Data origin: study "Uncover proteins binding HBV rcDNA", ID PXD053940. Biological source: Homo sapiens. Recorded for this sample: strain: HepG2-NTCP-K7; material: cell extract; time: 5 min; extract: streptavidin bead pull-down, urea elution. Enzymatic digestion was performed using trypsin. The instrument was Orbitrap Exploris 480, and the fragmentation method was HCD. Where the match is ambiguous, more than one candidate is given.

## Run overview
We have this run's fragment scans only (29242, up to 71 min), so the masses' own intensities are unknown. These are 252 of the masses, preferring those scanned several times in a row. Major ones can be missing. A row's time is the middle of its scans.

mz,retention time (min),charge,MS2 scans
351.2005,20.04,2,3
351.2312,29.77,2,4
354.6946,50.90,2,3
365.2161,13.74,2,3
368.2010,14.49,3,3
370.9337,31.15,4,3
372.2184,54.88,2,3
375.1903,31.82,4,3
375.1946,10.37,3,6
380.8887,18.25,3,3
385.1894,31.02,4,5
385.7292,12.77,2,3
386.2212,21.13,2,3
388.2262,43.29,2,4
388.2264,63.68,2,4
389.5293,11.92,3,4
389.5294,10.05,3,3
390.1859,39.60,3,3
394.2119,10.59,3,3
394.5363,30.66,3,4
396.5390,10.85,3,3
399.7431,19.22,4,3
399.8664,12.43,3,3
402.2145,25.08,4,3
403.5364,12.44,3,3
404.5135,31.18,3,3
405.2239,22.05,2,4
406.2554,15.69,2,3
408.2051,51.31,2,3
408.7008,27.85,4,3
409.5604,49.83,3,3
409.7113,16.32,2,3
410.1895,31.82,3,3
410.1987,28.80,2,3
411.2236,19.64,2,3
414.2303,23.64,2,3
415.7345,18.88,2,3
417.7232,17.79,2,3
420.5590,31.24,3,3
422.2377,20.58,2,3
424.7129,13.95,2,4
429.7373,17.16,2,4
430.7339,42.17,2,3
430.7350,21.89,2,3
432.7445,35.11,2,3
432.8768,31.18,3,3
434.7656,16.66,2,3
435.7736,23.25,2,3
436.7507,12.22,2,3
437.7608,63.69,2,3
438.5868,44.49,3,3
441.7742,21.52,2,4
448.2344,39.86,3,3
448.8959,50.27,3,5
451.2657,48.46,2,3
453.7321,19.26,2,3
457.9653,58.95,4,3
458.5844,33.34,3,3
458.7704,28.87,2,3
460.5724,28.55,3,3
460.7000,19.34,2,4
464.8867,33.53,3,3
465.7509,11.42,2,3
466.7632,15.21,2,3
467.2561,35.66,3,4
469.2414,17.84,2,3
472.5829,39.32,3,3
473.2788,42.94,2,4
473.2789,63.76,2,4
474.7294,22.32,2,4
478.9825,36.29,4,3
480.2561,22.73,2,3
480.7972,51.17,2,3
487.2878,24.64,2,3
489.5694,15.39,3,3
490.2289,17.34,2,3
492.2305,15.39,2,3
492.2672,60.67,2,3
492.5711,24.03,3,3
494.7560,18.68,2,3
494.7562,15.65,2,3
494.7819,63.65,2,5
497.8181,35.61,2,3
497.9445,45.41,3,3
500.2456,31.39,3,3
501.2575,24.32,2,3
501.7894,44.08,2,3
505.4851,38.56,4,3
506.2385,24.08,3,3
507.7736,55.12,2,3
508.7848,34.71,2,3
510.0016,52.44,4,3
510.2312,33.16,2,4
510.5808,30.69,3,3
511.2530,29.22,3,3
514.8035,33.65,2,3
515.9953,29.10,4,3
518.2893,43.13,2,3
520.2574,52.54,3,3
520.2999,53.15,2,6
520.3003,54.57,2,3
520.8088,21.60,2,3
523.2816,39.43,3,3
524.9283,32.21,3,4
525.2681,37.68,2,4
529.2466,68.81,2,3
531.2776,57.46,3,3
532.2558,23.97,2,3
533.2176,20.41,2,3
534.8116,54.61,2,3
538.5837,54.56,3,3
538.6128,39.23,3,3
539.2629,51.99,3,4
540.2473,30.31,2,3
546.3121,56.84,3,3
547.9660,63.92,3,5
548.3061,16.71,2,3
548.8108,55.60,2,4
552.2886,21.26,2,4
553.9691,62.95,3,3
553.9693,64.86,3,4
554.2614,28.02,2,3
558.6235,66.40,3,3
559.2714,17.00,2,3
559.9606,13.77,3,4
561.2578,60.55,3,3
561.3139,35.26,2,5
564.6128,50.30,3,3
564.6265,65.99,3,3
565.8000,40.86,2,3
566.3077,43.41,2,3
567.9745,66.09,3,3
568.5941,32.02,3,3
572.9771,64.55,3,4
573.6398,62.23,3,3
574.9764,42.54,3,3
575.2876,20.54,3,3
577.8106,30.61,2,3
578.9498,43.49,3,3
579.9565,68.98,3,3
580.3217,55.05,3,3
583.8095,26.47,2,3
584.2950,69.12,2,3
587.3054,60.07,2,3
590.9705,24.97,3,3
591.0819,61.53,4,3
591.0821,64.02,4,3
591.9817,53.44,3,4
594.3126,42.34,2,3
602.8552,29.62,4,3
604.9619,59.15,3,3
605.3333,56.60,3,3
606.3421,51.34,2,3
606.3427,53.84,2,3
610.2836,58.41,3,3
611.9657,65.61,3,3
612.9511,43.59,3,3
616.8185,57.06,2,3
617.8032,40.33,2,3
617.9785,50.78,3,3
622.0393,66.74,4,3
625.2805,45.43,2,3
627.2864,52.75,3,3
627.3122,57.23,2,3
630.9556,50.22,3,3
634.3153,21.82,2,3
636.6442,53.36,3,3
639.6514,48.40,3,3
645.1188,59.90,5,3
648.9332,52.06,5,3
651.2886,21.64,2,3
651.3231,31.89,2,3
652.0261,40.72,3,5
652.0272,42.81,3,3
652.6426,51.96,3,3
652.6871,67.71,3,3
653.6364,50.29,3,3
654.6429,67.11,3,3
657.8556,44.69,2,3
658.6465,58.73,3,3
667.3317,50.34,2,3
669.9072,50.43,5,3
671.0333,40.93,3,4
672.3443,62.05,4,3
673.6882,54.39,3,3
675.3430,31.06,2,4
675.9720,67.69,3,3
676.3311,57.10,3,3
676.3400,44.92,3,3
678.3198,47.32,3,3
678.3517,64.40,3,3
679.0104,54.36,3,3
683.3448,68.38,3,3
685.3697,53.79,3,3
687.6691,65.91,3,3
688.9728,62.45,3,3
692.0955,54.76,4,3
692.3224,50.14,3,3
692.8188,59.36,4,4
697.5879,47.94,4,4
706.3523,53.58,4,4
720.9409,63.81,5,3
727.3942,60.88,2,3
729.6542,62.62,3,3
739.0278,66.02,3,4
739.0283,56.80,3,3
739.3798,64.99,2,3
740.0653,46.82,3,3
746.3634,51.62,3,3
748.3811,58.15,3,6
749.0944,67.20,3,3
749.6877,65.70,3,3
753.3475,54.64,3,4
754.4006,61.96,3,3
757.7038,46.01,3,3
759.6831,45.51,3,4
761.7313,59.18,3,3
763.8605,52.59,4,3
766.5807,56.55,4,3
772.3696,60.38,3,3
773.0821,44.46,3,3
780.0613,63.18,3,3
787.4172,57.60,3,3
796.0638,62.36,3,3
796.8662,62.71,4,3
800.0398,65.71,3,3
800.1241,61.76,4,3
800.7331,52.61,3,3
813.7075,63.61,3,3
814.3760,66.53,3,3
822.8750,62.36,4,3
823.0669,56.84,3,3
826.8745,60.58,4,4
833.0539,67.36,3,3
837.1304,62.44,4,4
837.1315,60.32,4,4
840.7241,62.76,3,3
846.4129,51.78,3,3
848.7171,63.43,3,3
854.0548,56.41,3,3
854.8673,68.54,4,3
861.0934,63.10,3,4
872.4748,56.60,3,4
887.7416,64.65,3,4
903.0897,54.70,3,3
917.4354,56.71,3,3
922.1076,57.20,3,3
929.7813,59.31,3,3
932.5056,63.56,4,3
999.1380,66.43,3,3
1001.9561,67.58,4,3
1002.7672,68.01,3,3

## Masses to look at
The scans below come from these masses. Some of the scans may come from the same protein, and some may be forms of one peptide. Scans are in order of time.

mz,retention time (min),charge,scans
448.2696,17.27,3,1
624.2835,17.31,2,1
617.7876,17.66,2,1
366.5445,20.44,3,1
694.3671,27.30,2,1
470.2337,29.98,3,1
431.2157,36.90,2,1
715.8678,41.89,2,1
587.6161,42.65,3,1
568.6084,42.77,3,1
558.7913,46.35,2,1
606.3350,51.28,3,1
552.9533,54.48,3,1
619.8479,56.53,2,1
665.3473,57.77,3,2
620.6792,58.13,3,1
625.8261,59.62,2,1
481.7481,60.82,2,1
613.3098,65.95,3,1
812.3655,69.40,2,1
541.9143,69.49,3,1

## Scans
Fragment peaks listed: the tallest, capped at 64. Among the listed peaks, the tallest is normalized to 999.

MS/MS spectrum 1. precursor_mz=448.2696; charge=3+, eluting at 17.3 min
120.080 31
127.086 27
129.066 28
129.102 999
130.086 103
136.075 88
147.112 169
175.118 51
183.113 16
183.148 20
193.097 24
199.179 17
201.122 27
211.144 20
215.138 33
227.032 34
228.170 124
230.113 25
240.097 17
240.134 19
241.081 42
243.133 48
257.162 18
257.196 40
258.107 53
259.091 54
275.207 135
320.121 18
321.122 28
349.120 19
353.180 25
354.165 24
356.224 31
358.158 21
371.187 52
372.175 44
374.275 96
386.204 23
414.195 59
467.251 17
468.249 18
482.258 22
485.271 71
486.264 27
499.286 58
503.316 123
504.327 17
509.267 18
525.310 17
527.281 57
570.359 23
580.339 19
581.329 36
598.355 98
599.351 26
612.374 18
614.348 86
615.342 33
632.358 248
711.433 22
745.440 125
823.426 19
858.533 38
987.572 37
Interpretation: VKQELLEEVKK
Estimated probability: 0.99
Peak labels:
129.102  y1-H2O
130.086  y1-NH3
147.112  y1
211.144  b2-NH3
215.138  int. EL-CO
228.170  b2
230.113  int. QE-CO
240.097  int. QE-H2O
241.081  int. EE-H2O
243.133  int. EL
257.162  int. KQ
257.196  y2-H2O
258.107  int. QE
259.091  int. EE
275.207  y2
354.165  int. LEE-H2O
356.224  b3
358.158  int. EEV
372.175  int. LEE
374.275  y3
386.204  int. KQE
468.249  b4-NH3
485.271  b4
499.286  int. KQEL
503.316  y4
570.359  a5
580.339  b5-H2O
581.329  b5-NH3
598.355  b5
614.348  y5-H2O
632.358  y5
711.433  b6
745.440  y6
858.533  y7
987.572  y8

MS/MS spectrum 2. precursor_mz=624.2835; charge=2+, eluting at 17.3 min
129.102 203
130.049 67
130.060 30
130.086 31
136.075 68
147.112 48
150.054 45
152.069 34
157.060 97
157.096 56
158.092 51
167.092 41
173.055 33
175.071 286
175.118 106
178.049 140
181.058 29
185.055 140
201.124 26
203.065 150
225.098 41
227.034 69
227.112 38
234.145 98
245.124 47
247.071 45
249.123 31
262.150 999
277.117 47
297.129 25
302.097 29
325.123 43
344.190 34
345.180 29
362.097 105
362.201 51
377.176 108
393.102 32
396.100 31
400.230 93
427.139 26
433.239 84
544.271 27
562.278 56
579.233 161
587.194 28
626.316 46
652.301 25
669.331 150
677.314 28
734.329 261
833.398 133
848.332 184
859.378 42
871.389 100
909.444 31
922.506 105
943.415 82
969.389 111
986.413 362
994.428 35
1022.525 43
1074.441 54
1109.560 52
Interpretation: [Carbamyl]-ISRPGDSDDSR
Estimated probability: 0.85
Peak labels:
129.102  a1
157.096  b1
158.092  y1-NH3
173.055  int. GD
175.071  int. DS-CO
175.118  y1
185.055  int. DS-H2O
203.065  int. DS
245.124  y2-NH3
262.150  y2
377.176  y3
400.230  b3
579.233  y5
587.194  int. PGDSDD
652.301  b6-NH3
669.331  b6
848.332  y8
871.389  b8
969.389  b9-NH3
986.413  b9
1074.441  y10-NH3

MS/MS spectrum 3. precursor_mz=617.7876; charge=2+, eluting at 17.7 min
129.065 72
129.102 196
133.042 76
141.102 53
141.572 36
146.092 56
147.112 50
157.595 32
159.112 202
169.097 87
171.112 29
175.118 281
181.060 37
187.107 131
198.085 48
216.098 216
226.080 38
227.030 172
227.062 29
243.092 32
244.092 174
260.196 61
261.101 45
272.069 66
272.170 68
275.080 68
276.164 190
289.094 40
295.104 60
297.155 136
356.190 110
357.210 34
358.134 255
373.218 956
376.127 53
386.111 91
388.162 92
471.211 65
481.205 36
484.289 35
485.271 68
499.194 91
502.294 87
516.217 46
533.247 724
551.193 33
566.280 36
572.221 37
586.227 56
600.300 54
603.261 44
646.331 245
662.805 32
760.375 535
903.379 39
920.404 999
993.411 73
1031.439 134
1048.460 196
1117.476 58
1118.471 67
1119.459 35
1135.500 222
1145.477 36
Interpretation: VSQC[Carbamidomethyl]NLC[Carbamidomethyl]PTR
Estimated probability: 0.99
Peak labels:
133.042  C(cam) immonium
159.112  a2
169.097  b2-H2O
175.118  y1
187.107  b2
198.085  int. SQ-H2O
216.098  int. SQ
261.101  int. QC[Carbamidomethyl]-CO
275.080  int. C[Carbamidomethyl]N
276.164  y2
289.094  int. QC[Carbamidomethyl]
297.155  b3-H2O
356.190  y3-NH3
373.218  y3
376.127  int. SQC[Carbamidomethyl]
388.162  int. C[Carbamidomethyl]NL
516.217  y4-NH3
533.247  y4
646.331  y5
760.375  y6
903.379  y7-NH3
920.404  y7
1031.439  y8-NH3
1048.460  y8
1117.476  y9-H2O
1118.471  y9-NH3
1135.500  y9

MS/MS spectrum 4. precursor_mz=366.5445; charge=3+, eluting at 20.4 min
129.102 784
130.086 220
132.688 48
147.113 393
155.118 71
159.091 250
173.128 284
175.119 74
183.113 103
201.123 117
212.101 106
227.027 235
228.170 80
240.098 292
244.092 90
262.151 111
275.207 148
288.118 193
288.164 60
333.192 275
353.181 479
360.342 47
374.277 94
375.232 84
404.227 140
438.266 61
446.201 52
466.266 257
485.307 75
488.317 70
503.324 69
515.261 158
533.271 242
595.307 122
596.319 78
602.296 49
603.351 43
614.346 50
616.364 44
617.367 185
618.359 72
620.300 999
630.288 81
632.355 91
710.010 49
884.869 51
Relative to scan 1, this peptide measures about 245.18 Da lighter. Recurring here: scan 1's y1, y2, y3, y4 and y5. Moved by the same mass: that scan's b4 to 240.098 (b2 here), b5 to 353.181 (b3 here), b6 to 466.266 (b4 here).
Interpretation: QE[Dehydrated]LLEEVKK
Estimated probability: 0.65
Other possibilities: QELLE[Dehydrated]EVKK [0.15]; QELLEE[Dehydrated]VKK [0.10]
Too few site-determining ions to place the modification firmly.
Peak labels (first sequence):
129.102  y1-H2O
130.086  y1-NH3
147.113  y1
212.101  a2
240.098  b2
275.207  y2
353.181  b3
374.277  y3
466.266  b4
485.307  y4-H2O
503.324  y4
595.307  b5
614.346  y5-H2O
632.355  y5

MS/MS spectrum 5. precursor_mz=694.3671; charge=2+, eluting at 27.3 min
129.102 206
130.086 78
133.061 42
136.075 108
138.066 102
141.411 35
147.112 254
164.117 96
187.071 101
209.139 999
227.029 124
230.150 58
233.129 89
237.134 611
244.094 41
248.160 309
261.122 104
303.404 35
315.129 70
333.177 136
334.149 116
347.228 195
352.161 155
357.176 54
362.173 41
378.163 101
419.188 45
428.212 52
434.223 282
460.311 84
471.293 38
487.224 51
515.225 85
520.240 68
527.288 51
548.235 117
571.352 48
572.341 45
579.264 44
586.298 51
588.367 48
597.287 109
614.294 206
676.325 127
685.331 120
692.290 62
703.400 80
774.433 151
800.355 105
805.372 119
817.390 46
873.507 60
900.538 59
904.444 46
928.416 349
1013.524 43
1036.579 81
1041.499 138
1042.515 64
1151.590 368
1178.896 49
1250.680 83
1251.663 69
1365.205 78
Interpretation: HVDYVADQIVTK
Estimated probability: 0.99
Peak labels:
129.102  y1-H2O
130.086  y1-NH3
136.075  Y immonium
147.112  y1
187.071  int. AD
209.139  a2
230.150  y2-H2O
237.134  b2
244.094  int. DQ
248.160  y2
315.129  int. ADQ
334.149  b3-H2O
347.228  y3
352.161  b3
357.176  int. DQI
378.163  int. VDY
428.212  int. ADQI
460.311  y4
515.225  b4
586.298  a5
588.367  y5
614.294  b5
685.331  b6
703.400  y6
774.433  y7
800.355  b7
873.507  y8
928.416  b8
1036.579  y9
1041.499  b9
1151.590  y10

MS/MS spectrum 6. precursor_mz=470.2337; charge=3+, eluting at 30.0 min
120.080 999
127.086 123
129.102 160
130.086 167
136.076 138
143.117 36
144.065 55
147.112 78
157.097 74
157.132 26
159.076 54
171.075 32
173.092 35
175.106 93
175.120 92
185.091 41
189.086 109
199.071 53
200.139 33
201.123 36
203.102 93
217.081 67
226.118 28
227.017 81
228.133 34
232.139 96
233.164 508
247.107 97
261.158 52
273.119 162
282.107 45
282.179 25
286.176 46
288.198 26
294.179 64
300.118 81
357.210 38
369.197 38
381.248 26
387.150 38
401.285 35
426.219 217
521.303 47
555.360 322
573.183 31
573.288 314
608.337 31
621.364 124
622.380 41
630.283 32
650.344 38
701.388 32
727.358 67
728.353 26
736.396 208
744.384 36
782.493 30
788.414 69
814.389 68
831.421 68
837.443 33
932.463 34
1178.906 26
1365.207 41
Interpretation: FIDTTSK[Carbamyl]FGHGR
Estimated probability: 0.90
Peak labels:
120.080  F immonium
171.075  int. TS-H2O
175.106  int. TT-CO
175.120  y1
185.091  int. TT-H2O
189.086  int. TS
199.071  int. DT-H2O
203.102  int. TT
217.081  int. DT
232.139  y2
233.164  a2
261.158  b2
369.197  y3
426.219  y4
573.288  y5
727.358  y6-NH3
744.384  y6
814.389  y7-NH3
831.421  y7
932.463  y8

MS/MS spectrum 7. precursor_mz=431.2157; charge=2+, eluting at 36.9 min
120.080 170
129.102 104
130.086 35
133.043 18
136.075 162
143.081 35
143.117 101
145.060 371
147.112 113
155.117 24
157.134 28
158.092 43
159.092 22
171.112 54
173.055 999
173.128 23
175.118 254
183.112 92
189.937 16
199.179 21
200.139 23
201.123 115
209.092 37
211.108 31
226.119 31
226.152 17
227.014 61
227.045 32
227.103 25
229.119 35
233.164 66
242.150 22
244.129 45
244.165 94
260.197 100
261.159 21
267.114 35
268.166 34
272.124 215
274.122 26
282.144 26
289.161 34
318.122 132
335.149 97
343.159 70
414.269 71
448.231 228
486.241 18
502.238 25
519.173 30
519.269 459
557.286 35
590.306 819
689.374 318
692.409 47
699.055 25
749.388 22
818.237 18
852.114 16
Interpretation: [Carbamyl]-EVAALC[Carbamidomethyl]R
Estimated probability: 0.90
Peak labels:
133.043  C(cam) immonium
143.081  int. AA
143.117  int. VA-CO
145.060  a1
158.092  y1-NH3
171.112  int. VA
173.055  b1
175.118  y1
242.150  int. VAA
244.129  a2
272.124  b2
274.122  int. LC[Carbamidomethyl]
318.122  y2-NH3
335.149  y2
343.159  b3
448.231  y3
502.238  y4-NH3
519.269  y4
590.306  y5
689.374  y6

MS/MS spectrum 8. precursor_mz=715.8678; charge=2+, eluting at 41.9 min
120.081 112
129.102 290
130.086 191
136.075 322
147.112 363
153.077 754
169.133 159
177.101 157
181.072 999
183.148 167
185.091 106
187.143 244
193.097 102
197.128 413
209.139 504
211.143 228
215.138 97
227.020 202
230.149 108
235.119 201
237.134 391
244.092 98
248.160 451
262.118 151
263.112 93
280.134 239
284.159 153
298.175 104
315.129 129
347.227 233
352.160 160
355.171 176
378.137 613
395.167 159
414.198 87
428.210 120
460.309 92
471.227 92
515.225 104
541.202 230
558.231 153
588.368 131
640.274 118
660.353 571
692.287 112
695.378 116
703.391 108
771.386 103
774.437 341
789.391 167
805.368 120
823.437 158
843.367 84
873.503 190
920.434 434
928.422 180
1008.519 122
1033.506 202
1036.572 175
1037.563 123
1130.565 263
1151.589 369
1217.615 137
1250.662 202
Relative to scan 5, this peptide measures about 43.00 Da heavier. The peaks in common include scan 5's y3, y4, y5, y6, y7, y8, y9 and y10. Moved by the same mass: that scan's b3 to 395.167, b4 to 558.231, b7 to 843.367.
Interpretation: [Carbamyl]-HVDYVADQIVTK
Estimated probability: 0.90
Peak labels:
129.102  y1-H2O
130.086  y1-NH3
136.075  Y immonium
147.112  y1
153.077  a1
181.072  b1
230.149  y2-H2O
248.160  y2
315.129  int. ADQ
347.227  y3
395.167  b3
414.198  int. VADQ
428.210  int. ADQI
460.309  y4
558.231  b4
588.368  y5
703.391  y6
774.437  y7
843.367  b7
873.503  y8
1036.572  y9
1151.589  y10
1250.662  y11

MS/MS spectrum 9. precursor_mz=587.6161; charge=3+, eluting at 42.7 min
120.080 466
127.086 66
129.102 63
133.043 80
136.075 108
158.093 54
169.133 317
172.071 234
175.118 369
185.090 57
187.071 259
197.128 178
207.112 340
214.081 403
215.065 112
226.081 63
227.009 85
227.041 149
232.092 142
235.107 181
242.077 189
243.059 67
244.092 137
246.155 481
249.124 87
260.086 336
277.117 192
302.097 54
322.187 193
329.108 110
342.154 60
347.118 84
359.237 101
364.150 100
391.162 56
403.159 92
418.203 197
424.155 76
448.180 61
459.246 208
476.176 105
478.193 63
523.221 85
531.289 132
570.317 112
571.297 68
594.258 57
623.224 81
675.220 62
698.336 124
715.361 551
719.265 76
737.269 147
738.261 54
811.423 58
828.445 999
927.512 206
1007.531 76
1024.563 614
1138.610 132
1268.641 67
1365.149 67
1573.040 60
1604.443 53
Interpretation: [Carbamidomethyl]-SDSFENPVLQQHFR
Estimated probability: 0.75
Peak labels:
120.080  F immonium
158.093  y1-NH3
169.133  int. PV-CO
175.118  y1
197.128  int. PV
207.112  int. SF-CO
226.081  int. EN-H2O
232.092  a2
235.107  int. SF
242.077  b2-H2O
244.092  int. EN
249.124  int. FE-CO
260.086  b2
277.117  int. FE
322.187  y2
329.108  b3-H2O
347.118  b3
364.150  int. SFE
391.162  int. FEN
459.246  y3
476.176  b4-H2O
478.193  int. SFEN
623.224  b5
698.336  y5-NH3
715.361  y5
719.265  b6-H2O
737.269  b6
811.423  y6-NH3
828.445  y6
927.512  y7
1007.531  y8-NH3
1024.563  y8
1138.610  y9

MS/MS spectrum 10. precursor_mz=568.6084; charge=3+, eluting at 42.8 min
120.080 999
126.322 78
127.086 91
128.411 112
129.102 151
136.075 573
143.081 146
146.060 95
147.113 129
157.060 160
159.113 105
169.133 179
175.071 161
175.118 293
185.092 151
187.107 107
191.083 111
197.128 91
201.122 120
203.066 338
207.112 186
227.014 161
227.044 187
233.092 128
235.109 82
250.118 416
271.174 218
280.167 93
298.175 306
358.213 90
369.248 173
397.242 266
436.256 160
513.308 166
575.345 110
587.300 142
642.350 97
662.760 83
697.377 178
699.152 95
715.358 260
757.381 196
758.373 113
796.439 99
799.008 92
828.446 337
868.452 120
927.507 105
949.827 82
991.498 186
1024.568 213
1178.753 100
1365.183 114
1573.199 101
Interpretation: SDSFENPVLQQHFR
Estimated probability: 0.99
Peak labels:
120.080  F immonium
175.071  a2
175.118  y1
203.066  b2
587.300  y4
715.358  y5
828.446  y6
927.507  y7
1024.568  y8

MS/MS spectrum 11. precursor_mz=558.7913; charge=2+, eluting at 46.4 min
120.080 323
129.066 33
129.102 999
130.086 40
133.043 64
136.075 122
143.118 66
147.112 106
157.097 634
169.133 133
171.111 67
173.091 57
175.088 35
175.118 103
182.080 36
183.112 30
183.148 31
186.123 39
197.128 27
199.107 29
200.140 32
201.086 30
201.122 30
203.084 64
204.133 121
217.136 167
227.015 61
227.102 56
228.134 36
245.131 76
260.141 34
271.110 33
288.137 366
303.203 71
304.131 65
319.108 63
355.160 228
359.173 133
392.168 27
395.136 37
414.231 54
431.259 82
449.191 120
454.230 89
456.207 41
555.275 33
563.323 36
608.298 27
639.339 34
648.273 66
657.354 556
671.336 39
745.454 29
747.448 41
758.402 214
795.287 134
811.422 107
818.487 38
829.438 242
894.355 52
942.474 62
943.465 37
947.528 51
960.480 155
Interpretation: [Carbamyl]-IMATPEQVGK
Estimated probability: 0.85
Peak labels:
129.102  a1
130.086  y1-NH3
147.112  y1
157.097  b1
171.111  int. TP-CO
173.091  int. AT
175.088  int. MA-CO
186.123  y2-H2O
199.107  int. TP
200.140  int. QV-CO
203.084  int. MA
204.133  y2
227.102  int. PE
228.134  int. QV
260.141  a2
288.137  b2
303.203  y3
304.131  int. MAT
355.160  int. PEQ
359.173  b3
414.231  y4-NH3
431.259  y4
454.230  int. PEQV
456.207  int. TPEQ
639.339  y6-H2O
657.354  y6
758.402  y7
811.422  y8-H2O
829.438  y8
942.474  y9-H2O
960.480  y9

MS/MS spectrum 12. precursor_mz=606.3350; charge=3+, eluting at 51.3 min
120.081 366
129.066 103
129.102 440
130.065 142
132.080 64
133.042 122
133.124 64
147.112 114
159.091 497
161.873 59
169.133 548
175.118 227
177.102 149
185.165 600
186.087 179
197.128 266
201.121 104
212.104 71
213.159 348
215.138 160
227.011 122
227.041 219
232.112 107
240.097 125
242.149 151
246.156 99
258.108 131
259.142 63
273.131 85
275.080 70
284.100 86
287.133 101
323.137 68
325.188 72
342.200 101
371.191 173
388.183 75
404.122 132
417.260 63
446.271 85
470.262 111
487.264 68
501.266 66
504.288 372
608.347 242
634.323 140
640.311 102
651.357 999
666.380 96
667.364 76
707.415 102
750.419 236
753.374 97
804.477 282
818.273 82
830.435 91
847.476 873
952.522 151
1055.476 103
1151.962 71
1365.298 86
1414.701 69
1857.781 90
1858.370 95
Interpretation: VLEQLTGQTPVFSK[Carbamyl]AR
Estimated probability: 0.90
Peak labels:
120.081  F immonium
169.133  int. PV-CO
175.118  y1
185.165  a2
186.087  int. GQ
197.128  int. PV
213.159  b2
215.138  int. LT
240.097  int. EQ-H2O
242.149  int. QL
246.156  y2
258.108  int. EQ
287.133  int. TGQ
342.200  b3
371.191  int. LEQ
388.183  int. TGQT
417.260  y3
470.262  b4
487.264  y4-NH3
504.288  y4
634.323  y5-NH3
651.357  y5
666.380  b6-H2O
667.364  b6-NH3
750.419  y6
847.476  y7

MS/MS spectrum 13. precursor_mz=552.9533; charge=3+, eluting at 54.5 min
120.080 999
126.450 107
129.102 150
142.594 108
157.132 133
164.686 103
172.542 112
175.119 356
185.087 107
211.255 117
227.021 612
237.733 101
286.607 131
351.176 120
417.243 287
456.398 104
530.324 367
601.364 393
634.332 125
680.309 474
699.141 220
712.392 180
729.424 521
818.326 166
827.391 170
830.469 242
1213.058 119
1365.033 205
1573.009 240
Interpretation: [Carbamyl]-GLHSQNFTQALLER
Estimated probability: 0.85
Peak labels:
120.080  F immonium
175.119  y1
351.176  b3
417.243  y3
530.324  y4
601.364  y5
680.309  b6
712.392  y6-NH3
729.424  y6
830.469  y7

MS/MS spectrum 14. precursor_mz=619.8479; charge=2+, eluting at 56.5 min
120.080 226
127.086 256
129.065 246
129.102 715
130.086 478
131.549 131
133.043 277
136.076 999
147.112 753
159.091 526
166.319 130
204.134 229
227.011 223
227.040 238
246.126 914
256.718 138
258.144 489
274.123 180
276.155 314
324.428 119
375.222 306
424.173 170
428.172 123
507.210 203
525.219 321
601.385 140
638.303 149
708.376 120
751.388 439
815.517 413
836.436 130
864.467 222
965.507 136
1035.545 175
Interpretation: [Carbamyl]-GWHTILIVEK
Estimated probability: 0.85
Peak labels:
129.102  y1-H2O
130.086  y1-NH3
147.112  y1
159.091  W immonium
258.144  y2-H2O
276.155  y2
375.222  y3
424.173  b3
507.210  b4-H2O
525.219  b4
601.385  y5
638.303  b5
751.388  b6
815.517  y7
864.467  b7

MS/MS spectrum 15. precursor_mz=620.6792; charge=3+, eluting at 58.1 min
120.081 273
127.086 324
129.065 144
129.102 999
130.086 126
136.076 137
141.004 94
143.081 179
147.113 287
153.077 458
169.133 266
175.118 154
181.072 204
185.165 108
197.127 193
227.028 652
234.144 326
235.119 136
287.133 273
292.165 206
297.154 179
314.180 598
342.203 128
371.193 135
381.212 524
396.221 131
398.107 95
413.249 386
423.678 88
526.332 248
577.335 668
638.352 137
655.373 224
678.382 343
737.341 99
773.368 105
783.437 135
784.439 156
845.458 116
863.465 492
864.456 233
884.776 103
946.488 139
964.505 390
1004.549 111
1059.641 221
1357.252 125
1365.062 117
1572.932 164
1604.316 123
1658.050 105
Interpretation: [Carbamyl]-AAKVLEQLTGQTPVFSK
Estimated probability: 0.55
Other possibilities: AAK[Carbamyl]VLEQLTGQTPVFSK [0.35]
Too few site-determining ions to place the modification firmly.
Peak labels (first sequence):
120.081  F immonium
129.102  y1-H2O
130.086  y1-NH3
147.113  y1
169.133  int. PV-CO
197.127  int. PV
234.144  y2
287.133  int. TGQ
297.154  b3-NH3
314.180  b3
342.203  int. VLE
371.193  int. LEQ
381.212  y3
396.221  b4-NH3
413.249  b4
526.332  b5
577.335  y5
638.352  b6-NH3
655.373  b6
678.382  y6
783.437  b7
845.458  y8-H2O
863.465  y8
946.488  y9-H2O
964.505  y9

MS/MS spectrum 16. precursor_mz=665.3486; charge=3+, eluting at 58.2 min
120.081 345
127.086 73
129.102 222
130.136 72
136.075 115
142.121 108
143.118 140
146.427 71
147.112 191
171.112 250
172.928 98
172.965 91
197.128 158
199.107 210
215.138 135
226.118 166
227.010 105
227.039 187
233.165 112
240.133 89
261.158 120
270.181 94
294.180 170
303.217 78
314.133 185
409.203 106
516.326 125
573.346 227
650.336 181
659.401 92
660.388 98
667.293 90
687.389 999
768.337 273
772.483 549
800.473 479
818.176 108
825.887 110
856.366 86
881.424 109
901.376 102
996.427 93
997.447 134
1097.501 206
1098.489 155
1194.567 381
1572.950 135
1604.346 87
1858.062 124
Interpretation: RLFVGNLPTDITEEDFK
Estimated probability: 0.99
Peak labels:
120.081  F immonium
127.086  b2-NH3^2
129.102  y1-H2O
147.112  y1
171.112  int. PT-CO
197.128  int. IT-H2O
199.107  int. PT
215.138  int. IT
233.165  int. LF-CO
261.158  int. LF
294.180  y2
314.133  int. PTD
409.203  y3
516.326  b4
573.346  b5
667.293  y5
687.389  b6
768.337  y6
772.483  a7
800.473  b7
881.424  y7
1097.501  y9
1194.567  y10

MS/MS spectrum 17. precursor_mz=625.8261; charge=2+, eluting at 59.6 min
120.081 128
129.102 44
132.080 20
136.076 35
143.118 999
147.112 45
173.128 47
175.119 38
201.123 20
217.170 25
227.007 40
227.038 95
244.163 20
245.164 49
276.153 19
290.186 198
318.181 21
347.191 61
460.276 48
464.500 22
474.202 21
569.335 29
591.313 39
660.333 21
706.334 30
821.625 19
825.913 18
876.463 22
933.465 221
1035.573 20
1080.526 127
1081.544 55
Interpretation: unidentified

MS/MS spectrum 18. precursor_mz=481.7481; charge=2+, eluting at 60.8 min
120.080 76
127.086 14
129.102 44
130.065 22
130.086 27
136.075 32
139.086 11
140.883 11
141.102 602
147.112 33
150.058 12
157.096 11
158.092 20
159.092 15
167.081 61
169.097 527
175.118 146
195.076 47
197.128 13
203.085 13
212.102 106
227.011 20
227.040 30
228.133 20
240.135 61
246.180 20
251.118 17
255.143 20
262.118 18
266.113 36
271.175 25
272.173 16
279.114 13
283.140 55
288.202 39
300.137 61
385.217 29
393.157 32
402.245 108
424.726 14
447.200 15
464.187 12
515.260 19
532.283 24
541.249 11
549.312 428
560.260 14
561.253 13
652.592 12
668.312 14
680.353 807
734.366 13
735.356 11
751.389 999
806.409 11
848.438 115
Interpretation: [Carbamyl]-APAMFNIR
Estimated probability: 0.85
Peak labels:
120.080  F immonium
141.102  int. PA-CO
158.092  y1-NH3
169.097  int. PA
175.118  y1
203.085  int. AM
212.102  b2
228.133  int. NI
251.118  int. MF-CO
255.143  a3
262.118  int. FN
271.175  y2-NH3
279.114  int. MF
283.140  b3
288.202  y2
300.137  int. PAM
385.217  y3-NH3
393.157  int. MFN
402.245  y3
424.726  y7^2
532.283  y4-NH3
549.312  y4
561.253  b5
680.353  y5
734.366  y6-NH3
751.389  y6
848.438  y7

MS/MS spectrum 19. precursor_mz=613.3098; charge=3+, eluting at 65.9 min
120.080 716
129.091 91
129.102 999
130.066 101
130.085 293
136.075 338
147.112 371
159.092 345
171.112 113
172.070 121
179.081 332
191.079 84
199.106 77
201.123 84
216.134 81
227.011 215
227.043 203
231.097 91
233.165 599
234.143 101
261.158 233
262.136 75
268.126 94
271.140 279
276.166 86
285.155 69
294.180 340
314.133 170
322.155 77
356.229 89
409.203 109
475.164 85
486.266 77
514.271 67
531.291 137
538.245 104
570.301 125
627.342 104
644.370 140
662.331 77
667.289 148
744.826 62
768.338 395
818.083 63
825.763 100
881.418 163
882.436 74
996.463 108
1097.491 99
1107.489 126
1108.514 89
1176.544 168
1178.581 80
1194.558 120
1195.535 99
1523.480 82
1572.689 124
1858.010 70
Relative to scan 16, this peptide measures about 156.12 Da lighter. The peaks in common include scan 16's y1, y2, y3, y5, y6, y7, y9 and y10. Shifted by that mass: scan 16's b7 to 644.370 (b6 here).
Interpretation: LFVGNLPTDITEEDFK
Estimated probability: 0.99
Peak labels:
120.080  F immonium
129.102  y1-H2O
130.085  y1-NH3
147.112  y1
171.112  int. PT-CO
172.070  int. GN
199.106  int. PT
231.097  int. TE
233.165  a2
261.158  b2
271.140  int. VGN
285.155  int. GNL
294.180  y2
314.133  int. PTD
409.203  y3
475.164  int. TEED
514.271  b5-NH3
531.291  b5
538.245  y4
627.342  b6-NH3
644.370  b6
667.289  y5
768.338  y6
881.418  y7
1097.491  y9
1176.544  y10-H2O
1194.558  y10

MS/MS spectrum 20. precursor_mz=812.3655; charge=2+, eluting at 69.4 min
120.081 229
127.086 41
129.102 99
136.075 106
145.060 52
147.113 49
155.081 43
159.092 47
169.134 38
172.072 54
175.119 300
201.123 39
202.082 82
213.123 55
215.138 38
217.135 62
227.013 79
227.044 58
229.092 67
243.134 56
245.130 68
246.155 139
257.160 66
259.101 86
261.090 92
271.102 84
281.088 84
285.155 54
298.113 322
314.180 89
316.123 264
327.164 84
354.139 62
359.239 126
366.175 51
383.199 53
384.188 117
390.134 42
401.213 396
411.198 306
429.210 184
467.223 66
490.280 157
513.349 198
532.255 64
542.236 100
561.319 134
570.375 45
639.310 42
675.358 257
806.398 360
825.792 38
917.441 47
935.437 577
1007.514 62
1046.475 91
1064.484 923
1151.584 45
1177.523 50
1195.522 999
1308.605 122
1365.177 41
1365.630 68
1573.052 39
Interpretation: SGGGGLMEEMNAMLAR
Estimated probability: 0.99
Peak labels:
145.060  b2
172.072  int. GGG
175.119  y1
202.082  b3
217.135  int. LM-CO
229.092  int. GGGG
245.130  int. LM
246.155  y2
259.101  b4
261.090  int. ME
285.155  int. GGGL
298.113  b5-H2O
316.123  b5
359.239  y3
390.134  int. MEE
401.213  a6
411.198  b6-H2O
429.210  b6
490.280  y4
542.236  b7-H2O
561.319  y5
675.358  y6
806.398  y7
935.437  y8
1046.475  y9-H2O
1064.484  y9
1195.522  y10
1308.605  y11
1365.630  y12

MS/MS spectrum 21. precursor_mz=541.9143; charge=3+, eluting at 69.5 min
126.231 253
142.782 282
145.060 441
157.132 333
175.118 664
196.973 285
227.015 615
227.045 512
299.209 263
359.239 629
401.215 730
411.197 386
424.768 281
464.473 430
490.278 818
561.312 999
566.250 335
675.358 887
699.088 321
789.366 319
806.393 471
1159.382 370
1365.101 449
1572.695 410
Same neutral mass as scan 20, in a different charge state and at about the same time. Shared peaks include scan 20's b2, y1, y3, y4, y5, y6 and y7.
Interpretation: SGGGGLMEEMNAMLAR
Estimated probability: 0.90
Peak labels:
145.060  b2
175.118  y1
359.239  y3
411.197  b6-H2O
490.278  y4
561.312  y5
675.358  y6
789.366  y7-NH3
806.393  y7

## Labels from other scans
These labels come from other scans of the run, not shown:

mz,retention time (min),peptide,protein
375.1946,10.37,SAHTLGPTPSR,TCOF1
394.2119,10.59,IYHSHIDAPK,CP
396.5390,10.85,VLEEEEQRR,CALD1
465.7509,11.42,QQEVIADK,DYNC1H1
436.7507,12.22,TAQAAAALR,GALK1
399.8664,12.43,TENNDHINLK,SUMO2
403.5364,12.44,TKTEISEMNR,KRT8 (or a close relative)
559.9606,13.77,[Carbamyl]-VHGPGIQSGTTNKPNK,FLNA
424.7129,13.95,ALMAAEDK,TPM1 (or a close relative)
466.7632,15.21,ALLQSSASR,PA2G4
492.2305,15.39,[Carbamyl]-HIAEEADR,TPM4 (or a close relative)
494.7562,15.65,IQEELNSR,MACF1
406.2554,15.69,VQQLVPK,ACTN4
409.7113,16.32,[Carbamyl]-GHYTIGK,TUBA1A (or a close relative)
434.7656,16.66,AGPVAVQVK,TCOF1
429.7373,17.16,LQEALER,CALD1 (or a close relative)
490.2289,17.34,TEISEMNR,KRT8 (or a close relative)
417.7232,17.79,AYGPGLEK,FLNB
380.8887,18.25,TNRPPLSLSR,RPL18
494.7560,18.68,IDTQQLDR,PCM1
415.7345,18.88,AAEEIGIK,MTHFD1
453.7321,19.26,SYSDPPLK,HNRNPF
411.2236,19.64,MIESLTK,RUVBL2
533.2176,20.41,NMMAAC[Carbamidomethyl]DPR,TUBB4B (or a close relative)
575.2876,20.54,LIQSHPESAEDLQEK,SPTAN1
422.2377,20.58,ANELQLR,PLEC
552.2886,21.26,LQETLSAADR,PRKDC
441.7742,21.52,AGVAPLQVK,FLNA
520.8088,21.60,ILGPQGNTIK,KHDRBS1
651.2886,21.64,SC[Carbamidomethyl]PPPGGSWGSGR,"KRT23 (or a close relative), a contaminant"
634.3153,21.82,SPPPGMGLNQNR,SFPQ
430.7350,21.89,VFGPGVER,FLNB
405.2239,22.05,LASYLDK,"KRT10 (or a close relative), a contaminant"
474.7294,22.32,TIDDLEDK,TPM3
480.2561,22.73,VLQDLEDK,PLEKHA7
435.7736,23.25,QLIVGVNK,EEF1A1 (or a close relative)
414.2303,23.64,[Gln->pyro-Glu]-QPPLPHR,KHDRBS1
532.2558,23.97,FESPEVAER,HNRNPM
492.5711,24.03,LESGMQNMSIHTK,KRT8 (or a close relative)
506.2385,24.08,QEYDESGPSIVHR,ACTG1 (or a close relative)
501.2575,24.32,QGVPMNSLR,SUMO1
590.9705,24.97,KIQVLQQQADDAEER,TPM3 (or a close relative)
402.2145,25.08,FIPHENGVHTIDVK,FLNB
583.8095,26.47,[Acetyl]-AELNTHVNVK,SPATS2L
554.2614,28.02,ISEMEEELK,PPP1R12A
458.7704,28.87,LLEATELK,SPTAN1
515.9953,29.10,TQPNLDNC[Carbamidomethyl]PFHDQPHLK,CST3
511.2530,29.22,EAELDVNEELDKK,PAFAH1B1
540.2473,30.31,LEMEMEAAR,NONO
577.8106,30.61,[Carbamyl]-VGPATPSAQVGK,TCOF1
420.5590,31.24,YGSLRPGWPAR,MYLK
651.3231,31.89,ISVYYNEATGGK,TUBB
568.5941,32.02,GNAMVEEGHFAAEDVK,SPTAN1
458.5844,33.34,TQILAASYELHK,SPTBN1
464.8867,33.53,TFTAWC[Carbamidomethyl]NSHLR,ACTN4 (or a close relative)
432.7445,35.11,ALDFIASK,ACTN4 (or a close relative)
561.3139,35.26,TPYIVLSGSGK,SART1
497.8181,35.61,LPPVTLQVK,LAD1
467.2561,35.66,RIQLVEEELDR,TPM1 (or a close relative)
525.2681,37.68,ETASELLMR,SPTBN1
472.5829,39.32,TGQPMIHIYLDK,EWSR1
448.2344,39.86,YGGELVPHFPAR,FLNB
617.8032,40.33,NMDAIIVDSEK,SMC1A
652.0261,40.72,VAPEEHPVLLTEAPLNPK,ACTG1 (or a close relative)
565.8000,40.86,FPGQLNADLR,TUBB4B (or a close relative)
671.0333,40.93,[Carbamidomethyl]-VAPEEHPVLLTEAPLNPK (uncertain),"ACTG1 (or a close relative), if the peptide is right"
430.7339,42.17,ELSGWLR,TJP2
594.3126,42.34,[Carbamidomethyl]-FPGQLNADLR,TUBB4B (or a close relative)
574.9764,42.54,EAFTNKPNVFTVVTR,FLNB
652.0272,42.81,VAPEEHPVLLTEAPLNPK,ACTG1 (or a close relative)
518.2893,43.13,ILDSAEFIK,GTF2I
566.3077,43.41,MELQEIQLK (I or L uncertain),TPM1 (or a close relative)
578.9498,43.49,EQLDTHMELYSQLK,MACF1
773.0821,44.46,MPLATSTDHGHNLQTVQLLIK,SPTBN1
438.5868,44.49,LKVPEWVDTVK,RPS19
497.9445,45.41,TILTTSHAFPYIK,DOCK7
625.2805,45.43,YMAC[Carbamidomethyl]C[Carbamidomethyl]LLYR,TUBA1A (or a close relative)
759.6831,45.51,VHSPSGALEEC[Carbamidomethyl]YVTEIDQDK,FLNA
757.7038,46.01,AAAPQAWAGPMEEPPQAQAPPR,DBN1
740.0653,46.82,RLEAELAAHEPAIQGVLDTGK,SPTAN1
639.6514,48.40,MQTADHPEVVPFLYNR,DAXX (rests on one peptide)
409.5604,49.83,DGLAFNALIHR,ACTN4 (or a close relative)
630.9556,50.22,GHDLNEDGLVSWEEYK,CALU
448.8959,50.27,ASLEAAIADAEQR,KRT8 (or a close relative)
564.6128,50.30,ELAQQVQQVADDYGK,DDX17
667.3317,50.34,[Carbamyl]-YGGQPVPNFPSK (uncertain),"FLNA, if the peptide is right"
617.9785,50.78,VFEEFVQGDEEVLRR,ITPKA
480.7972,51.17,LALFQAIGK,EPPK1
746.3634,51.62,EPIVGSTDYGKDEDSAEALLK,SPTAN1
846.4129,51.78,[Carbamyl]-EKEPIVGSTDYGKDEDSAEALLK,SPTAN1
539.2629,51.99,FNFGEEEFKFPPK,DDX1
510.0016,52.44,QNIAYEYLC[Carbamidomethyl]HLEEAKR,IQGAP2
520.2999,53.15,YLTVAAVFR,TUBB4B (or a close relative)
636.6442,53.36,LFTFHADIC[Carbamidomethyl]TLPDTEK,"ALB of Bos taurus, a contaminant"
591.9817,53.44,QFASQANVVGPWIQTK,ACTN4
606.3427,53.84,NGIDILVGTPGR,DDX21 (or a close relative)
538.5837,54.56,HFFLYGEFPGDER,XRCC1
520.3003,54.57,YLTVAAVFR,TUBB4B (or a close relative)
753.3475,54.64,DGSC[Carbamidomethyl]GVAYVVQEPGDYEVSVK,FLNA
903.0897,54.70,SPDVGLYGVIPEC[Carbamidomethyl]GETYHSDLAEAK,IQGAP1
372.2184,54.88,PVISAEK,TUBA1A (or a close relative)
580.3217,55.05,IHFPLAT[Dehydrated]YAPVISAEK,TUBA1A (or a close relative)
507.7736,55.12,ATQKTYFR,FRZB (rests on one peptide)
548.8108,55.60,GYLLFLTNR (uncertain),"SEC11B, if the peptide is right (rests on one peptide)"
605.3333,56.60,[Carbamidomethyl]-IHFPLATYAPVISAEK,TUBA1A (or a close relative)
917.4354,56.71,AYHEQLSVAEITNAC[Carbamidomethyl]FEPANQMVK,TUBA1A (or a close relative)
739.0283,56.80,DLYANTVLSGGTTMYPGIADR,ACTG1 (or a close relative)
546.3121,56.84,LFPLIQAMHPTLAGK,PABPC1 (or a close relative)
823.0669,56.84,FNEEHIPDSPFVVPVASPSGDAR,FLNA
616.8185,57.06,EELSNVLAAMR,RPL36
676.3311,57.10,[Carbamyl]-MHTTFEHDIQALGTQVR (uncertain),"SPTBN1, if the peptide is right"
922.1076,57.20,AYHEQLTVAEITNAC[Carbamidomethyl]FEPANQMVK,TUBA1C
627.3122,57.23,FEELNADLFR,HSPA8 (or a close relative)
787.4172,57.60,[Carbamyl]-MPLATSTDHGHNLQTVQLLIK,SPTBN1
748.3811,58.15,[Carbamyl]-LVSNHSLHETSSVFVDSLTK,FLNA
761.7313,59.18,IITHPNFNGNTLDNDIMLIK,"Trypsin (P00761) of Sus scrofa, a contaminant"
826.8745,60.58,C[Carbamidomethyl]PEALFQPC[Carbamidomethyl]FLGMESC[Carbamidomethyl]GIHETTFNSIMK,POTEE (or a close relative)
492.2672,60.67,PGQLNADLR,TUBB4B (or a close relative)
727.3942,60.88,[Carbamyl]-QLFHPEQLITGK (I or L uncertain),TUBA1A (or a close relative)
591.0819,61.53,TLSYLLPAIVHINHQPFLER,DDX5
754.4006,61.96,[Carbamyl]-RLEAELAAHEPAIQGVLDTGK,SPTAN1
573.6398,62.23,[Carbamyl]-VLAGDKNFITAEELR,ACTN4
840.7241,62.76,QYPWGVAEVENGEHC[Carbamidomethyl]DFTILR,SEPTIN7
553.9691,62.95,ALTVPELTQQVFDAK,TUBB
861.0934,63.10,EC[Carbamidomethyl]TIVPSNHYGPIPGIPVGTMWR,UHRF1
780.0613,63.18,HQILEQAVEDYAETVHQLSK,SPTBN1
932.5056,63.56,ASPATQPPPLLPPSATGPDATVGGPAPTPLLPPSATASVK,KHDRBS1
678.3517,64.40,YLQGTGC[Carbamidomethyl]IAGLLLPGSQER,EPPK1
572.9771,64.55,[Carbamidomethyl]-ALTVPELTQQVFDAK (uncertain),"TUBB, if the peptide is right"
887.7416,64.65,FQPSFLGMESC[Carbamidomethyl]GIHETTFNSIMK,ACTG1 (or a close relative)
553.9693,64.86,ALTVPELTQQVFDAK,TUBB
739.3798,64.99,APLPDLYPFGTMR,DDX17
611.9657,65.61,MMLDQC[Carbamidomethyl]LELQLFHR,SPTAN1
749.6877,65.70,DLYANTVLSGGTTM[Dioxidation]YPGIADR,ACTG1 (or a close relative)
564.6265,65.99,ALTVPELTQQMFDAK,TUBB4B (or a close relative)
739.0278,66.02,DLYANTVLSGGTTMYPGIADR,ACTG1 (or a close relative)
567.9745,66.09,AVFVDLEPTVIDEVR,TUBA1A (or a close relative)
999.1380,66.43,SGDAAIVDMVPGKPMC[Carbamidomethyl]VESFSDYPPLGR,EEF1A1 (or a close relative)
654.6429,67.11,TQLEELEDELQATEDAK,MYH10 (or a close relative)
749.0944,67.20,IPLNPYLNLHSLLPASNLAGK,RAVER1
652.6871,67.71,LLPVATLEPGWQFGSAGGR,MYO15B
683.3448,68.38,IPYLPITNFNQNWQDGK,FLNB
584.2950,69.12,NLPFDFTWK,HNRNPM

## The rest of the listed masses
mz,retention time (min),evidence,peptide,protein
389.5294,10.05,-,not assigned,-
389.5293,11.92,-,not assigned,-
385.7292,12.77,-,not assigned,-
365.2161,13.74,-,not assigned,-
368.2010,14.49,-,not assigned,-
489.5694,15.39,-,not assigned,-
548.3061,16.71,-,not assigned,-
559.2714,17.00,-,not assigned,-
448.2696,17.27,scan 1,VKQELLEEVKK,VASP
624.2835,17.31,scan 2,[Carbamyl]-ISRPGDSDDSR,HNRNPL
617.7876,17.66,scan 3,VSQC[Carbamidomethyl]NLC[Carbamidomethyl]PTR,SPATS2L
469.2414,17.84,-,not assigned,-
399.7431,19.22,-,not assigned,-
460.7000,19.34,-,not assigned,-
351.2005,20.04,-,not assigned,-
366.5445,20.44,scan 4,QE[Dehydrated]LLEEVKK (site uncertain),VASP
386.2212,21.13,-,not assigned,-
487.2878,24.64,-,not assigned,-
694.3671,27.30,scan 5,HVDYVADQIVTK,TOP2A
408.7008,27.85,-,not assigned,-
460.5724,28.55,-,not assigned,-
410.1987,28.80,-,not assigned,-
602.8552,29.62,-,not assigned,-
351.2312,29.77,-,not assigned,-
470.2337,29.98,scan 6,FIDTTSK[Carbamyl]FGHGR,RPL3 (or a close relative)
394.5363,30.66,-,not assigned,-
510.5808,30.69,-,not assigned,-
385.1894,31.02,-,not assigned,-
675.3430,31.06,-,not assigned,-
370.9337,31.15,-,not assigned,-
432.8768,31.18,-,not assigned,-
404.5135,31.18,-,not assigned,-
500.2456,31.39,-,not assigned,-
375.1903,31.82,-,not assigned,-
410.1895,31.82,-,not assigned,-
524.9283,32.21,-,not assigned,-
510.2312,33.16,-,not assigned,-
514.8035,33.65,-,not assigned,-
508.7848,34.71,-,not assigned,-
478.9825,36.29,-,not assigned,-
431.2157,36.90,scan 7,[Carbamyl]-EVAALC[Carbamidomethyl]R,XRCC6
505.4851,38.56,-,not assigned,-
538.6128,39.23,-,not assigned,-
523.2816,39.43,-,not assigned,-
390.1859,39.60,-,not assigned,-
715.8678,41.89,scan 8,[Carbamyl]-HVDYVADQIVTK,TOP2A
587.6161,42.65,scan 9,[Carbamidomethyl]-SDSFENPVLQQHFR (uncertain),"XRCC6, if the peptide is right"
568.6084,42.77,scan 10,SDSFENPVLQQHFR,XRCC6
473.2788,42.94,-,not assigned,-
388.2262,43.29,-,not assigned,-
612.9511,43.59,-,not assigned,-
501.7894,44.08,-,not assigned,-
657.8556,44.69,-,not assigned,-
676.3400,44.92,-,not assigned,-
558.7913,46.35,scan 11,[Carbamyl]-IMATPEQVGK,XRCC6
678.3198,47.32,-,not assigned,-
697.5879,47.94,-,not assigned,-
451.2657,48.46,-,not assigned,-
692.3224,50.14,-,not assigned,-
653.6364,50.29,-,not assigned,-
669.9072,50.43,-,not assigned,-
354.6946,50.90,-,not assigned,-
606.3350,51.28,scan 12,VLEQLTGQTPVFSK[Carbamyl]AR,RPL11
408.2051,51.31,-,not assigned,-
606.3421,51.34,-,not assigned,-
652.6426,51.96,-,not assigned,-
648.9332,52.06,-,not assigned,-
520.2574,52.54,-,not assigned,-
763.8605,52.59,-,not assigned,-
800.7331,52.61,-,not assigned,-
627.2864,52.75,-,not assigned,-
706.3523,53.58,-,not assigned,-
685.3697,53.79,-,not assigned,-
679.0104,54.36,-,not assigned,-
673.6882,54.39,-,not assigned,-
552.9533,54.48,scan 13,[Carbamyl]-GLHSQNFTQALLER,LAS1L
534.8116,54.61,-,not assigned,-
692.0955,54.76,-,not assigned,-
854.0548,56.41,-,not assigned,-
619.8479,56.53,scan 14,[Carbamyl]-GWHTILIVEK,NEK9
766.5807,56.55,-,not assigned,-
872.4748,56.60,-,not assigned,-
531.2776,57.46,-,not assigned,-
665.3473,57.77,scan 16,RLFVGNLPTDITEEDFK,PSPC1
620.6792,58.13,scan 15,[Carbamyl]-AAKVLEQLTGQTPVFSK (site uncertain),RPL11
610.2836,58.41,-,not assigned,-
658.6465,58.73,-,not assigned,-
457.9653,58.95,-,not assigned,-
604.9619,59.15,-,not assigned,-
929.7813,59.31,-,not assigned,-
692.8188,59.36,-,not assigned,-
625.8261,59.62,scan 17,not assigned,-
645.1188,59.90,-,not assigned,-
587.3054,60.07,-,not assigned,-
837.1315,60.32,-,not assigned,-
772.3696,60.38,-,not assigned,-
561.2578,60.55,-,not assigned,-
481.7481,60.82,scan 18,[Carbamyl]-APAMFNIR,RPS3A
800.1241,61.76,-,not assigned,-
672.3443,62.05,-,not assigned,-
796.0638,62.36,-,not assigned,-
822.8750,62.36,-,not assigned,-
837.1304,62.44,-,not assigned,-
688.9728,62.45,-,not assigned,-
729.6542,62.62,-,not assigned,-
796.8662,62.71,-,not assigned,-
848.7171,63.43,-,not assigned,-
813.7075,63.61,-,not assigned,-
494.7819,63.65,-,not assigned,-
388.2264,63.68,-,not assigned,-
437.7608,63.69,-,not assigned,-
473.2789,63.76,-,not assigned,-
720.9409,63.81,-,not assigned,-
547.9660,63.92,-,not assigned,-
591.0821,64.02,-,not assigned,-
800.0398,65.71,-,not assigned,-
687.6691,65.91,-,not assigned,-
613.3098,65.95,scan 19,LFVGNLPTDITEEDFK,PSPC1
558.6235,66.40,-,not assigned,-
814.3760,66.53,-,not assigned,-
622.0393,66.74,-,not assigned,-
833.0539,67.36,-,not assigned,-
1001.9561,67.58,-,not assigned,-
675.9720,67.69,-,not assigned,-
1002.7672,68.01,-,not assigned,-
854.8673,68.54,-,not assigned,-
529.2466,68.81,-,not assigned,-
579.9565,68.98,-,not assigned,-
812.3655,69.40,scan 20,SGGGGLMEEMNAMLAR,VASP
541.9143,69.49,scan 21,SGGGGLMEEMNAMLAR,VASP

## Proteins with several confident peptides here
- Scans 1, 4, 20 and 21: 3 peptides of Vasodilator-stimulated phosphoprotein (VASP, P50552). These scans cover residues 258-273 and 347-357 of its 380 residues.
- Scans 7, 10 and 11: 3 peptides of X-ray repair cross-complementing protein 6 (XRCC6, P12956). These scans cover residues 393-399, 452-461 and 475-488 of its 609 residues. Scan 9 may belong here too.
- Scans 12 and 15: 2 peptides of Large ribosomal subunit protein uL5 (RPL11, P62913). These scans cover residues 36-54 of its 178 residues.
- Scans 16 and 19: 2 peptides of Paraspeckle component 1 (PSPC1, Q8WXF1). These scans cover residues 83-99 of its 523 residues.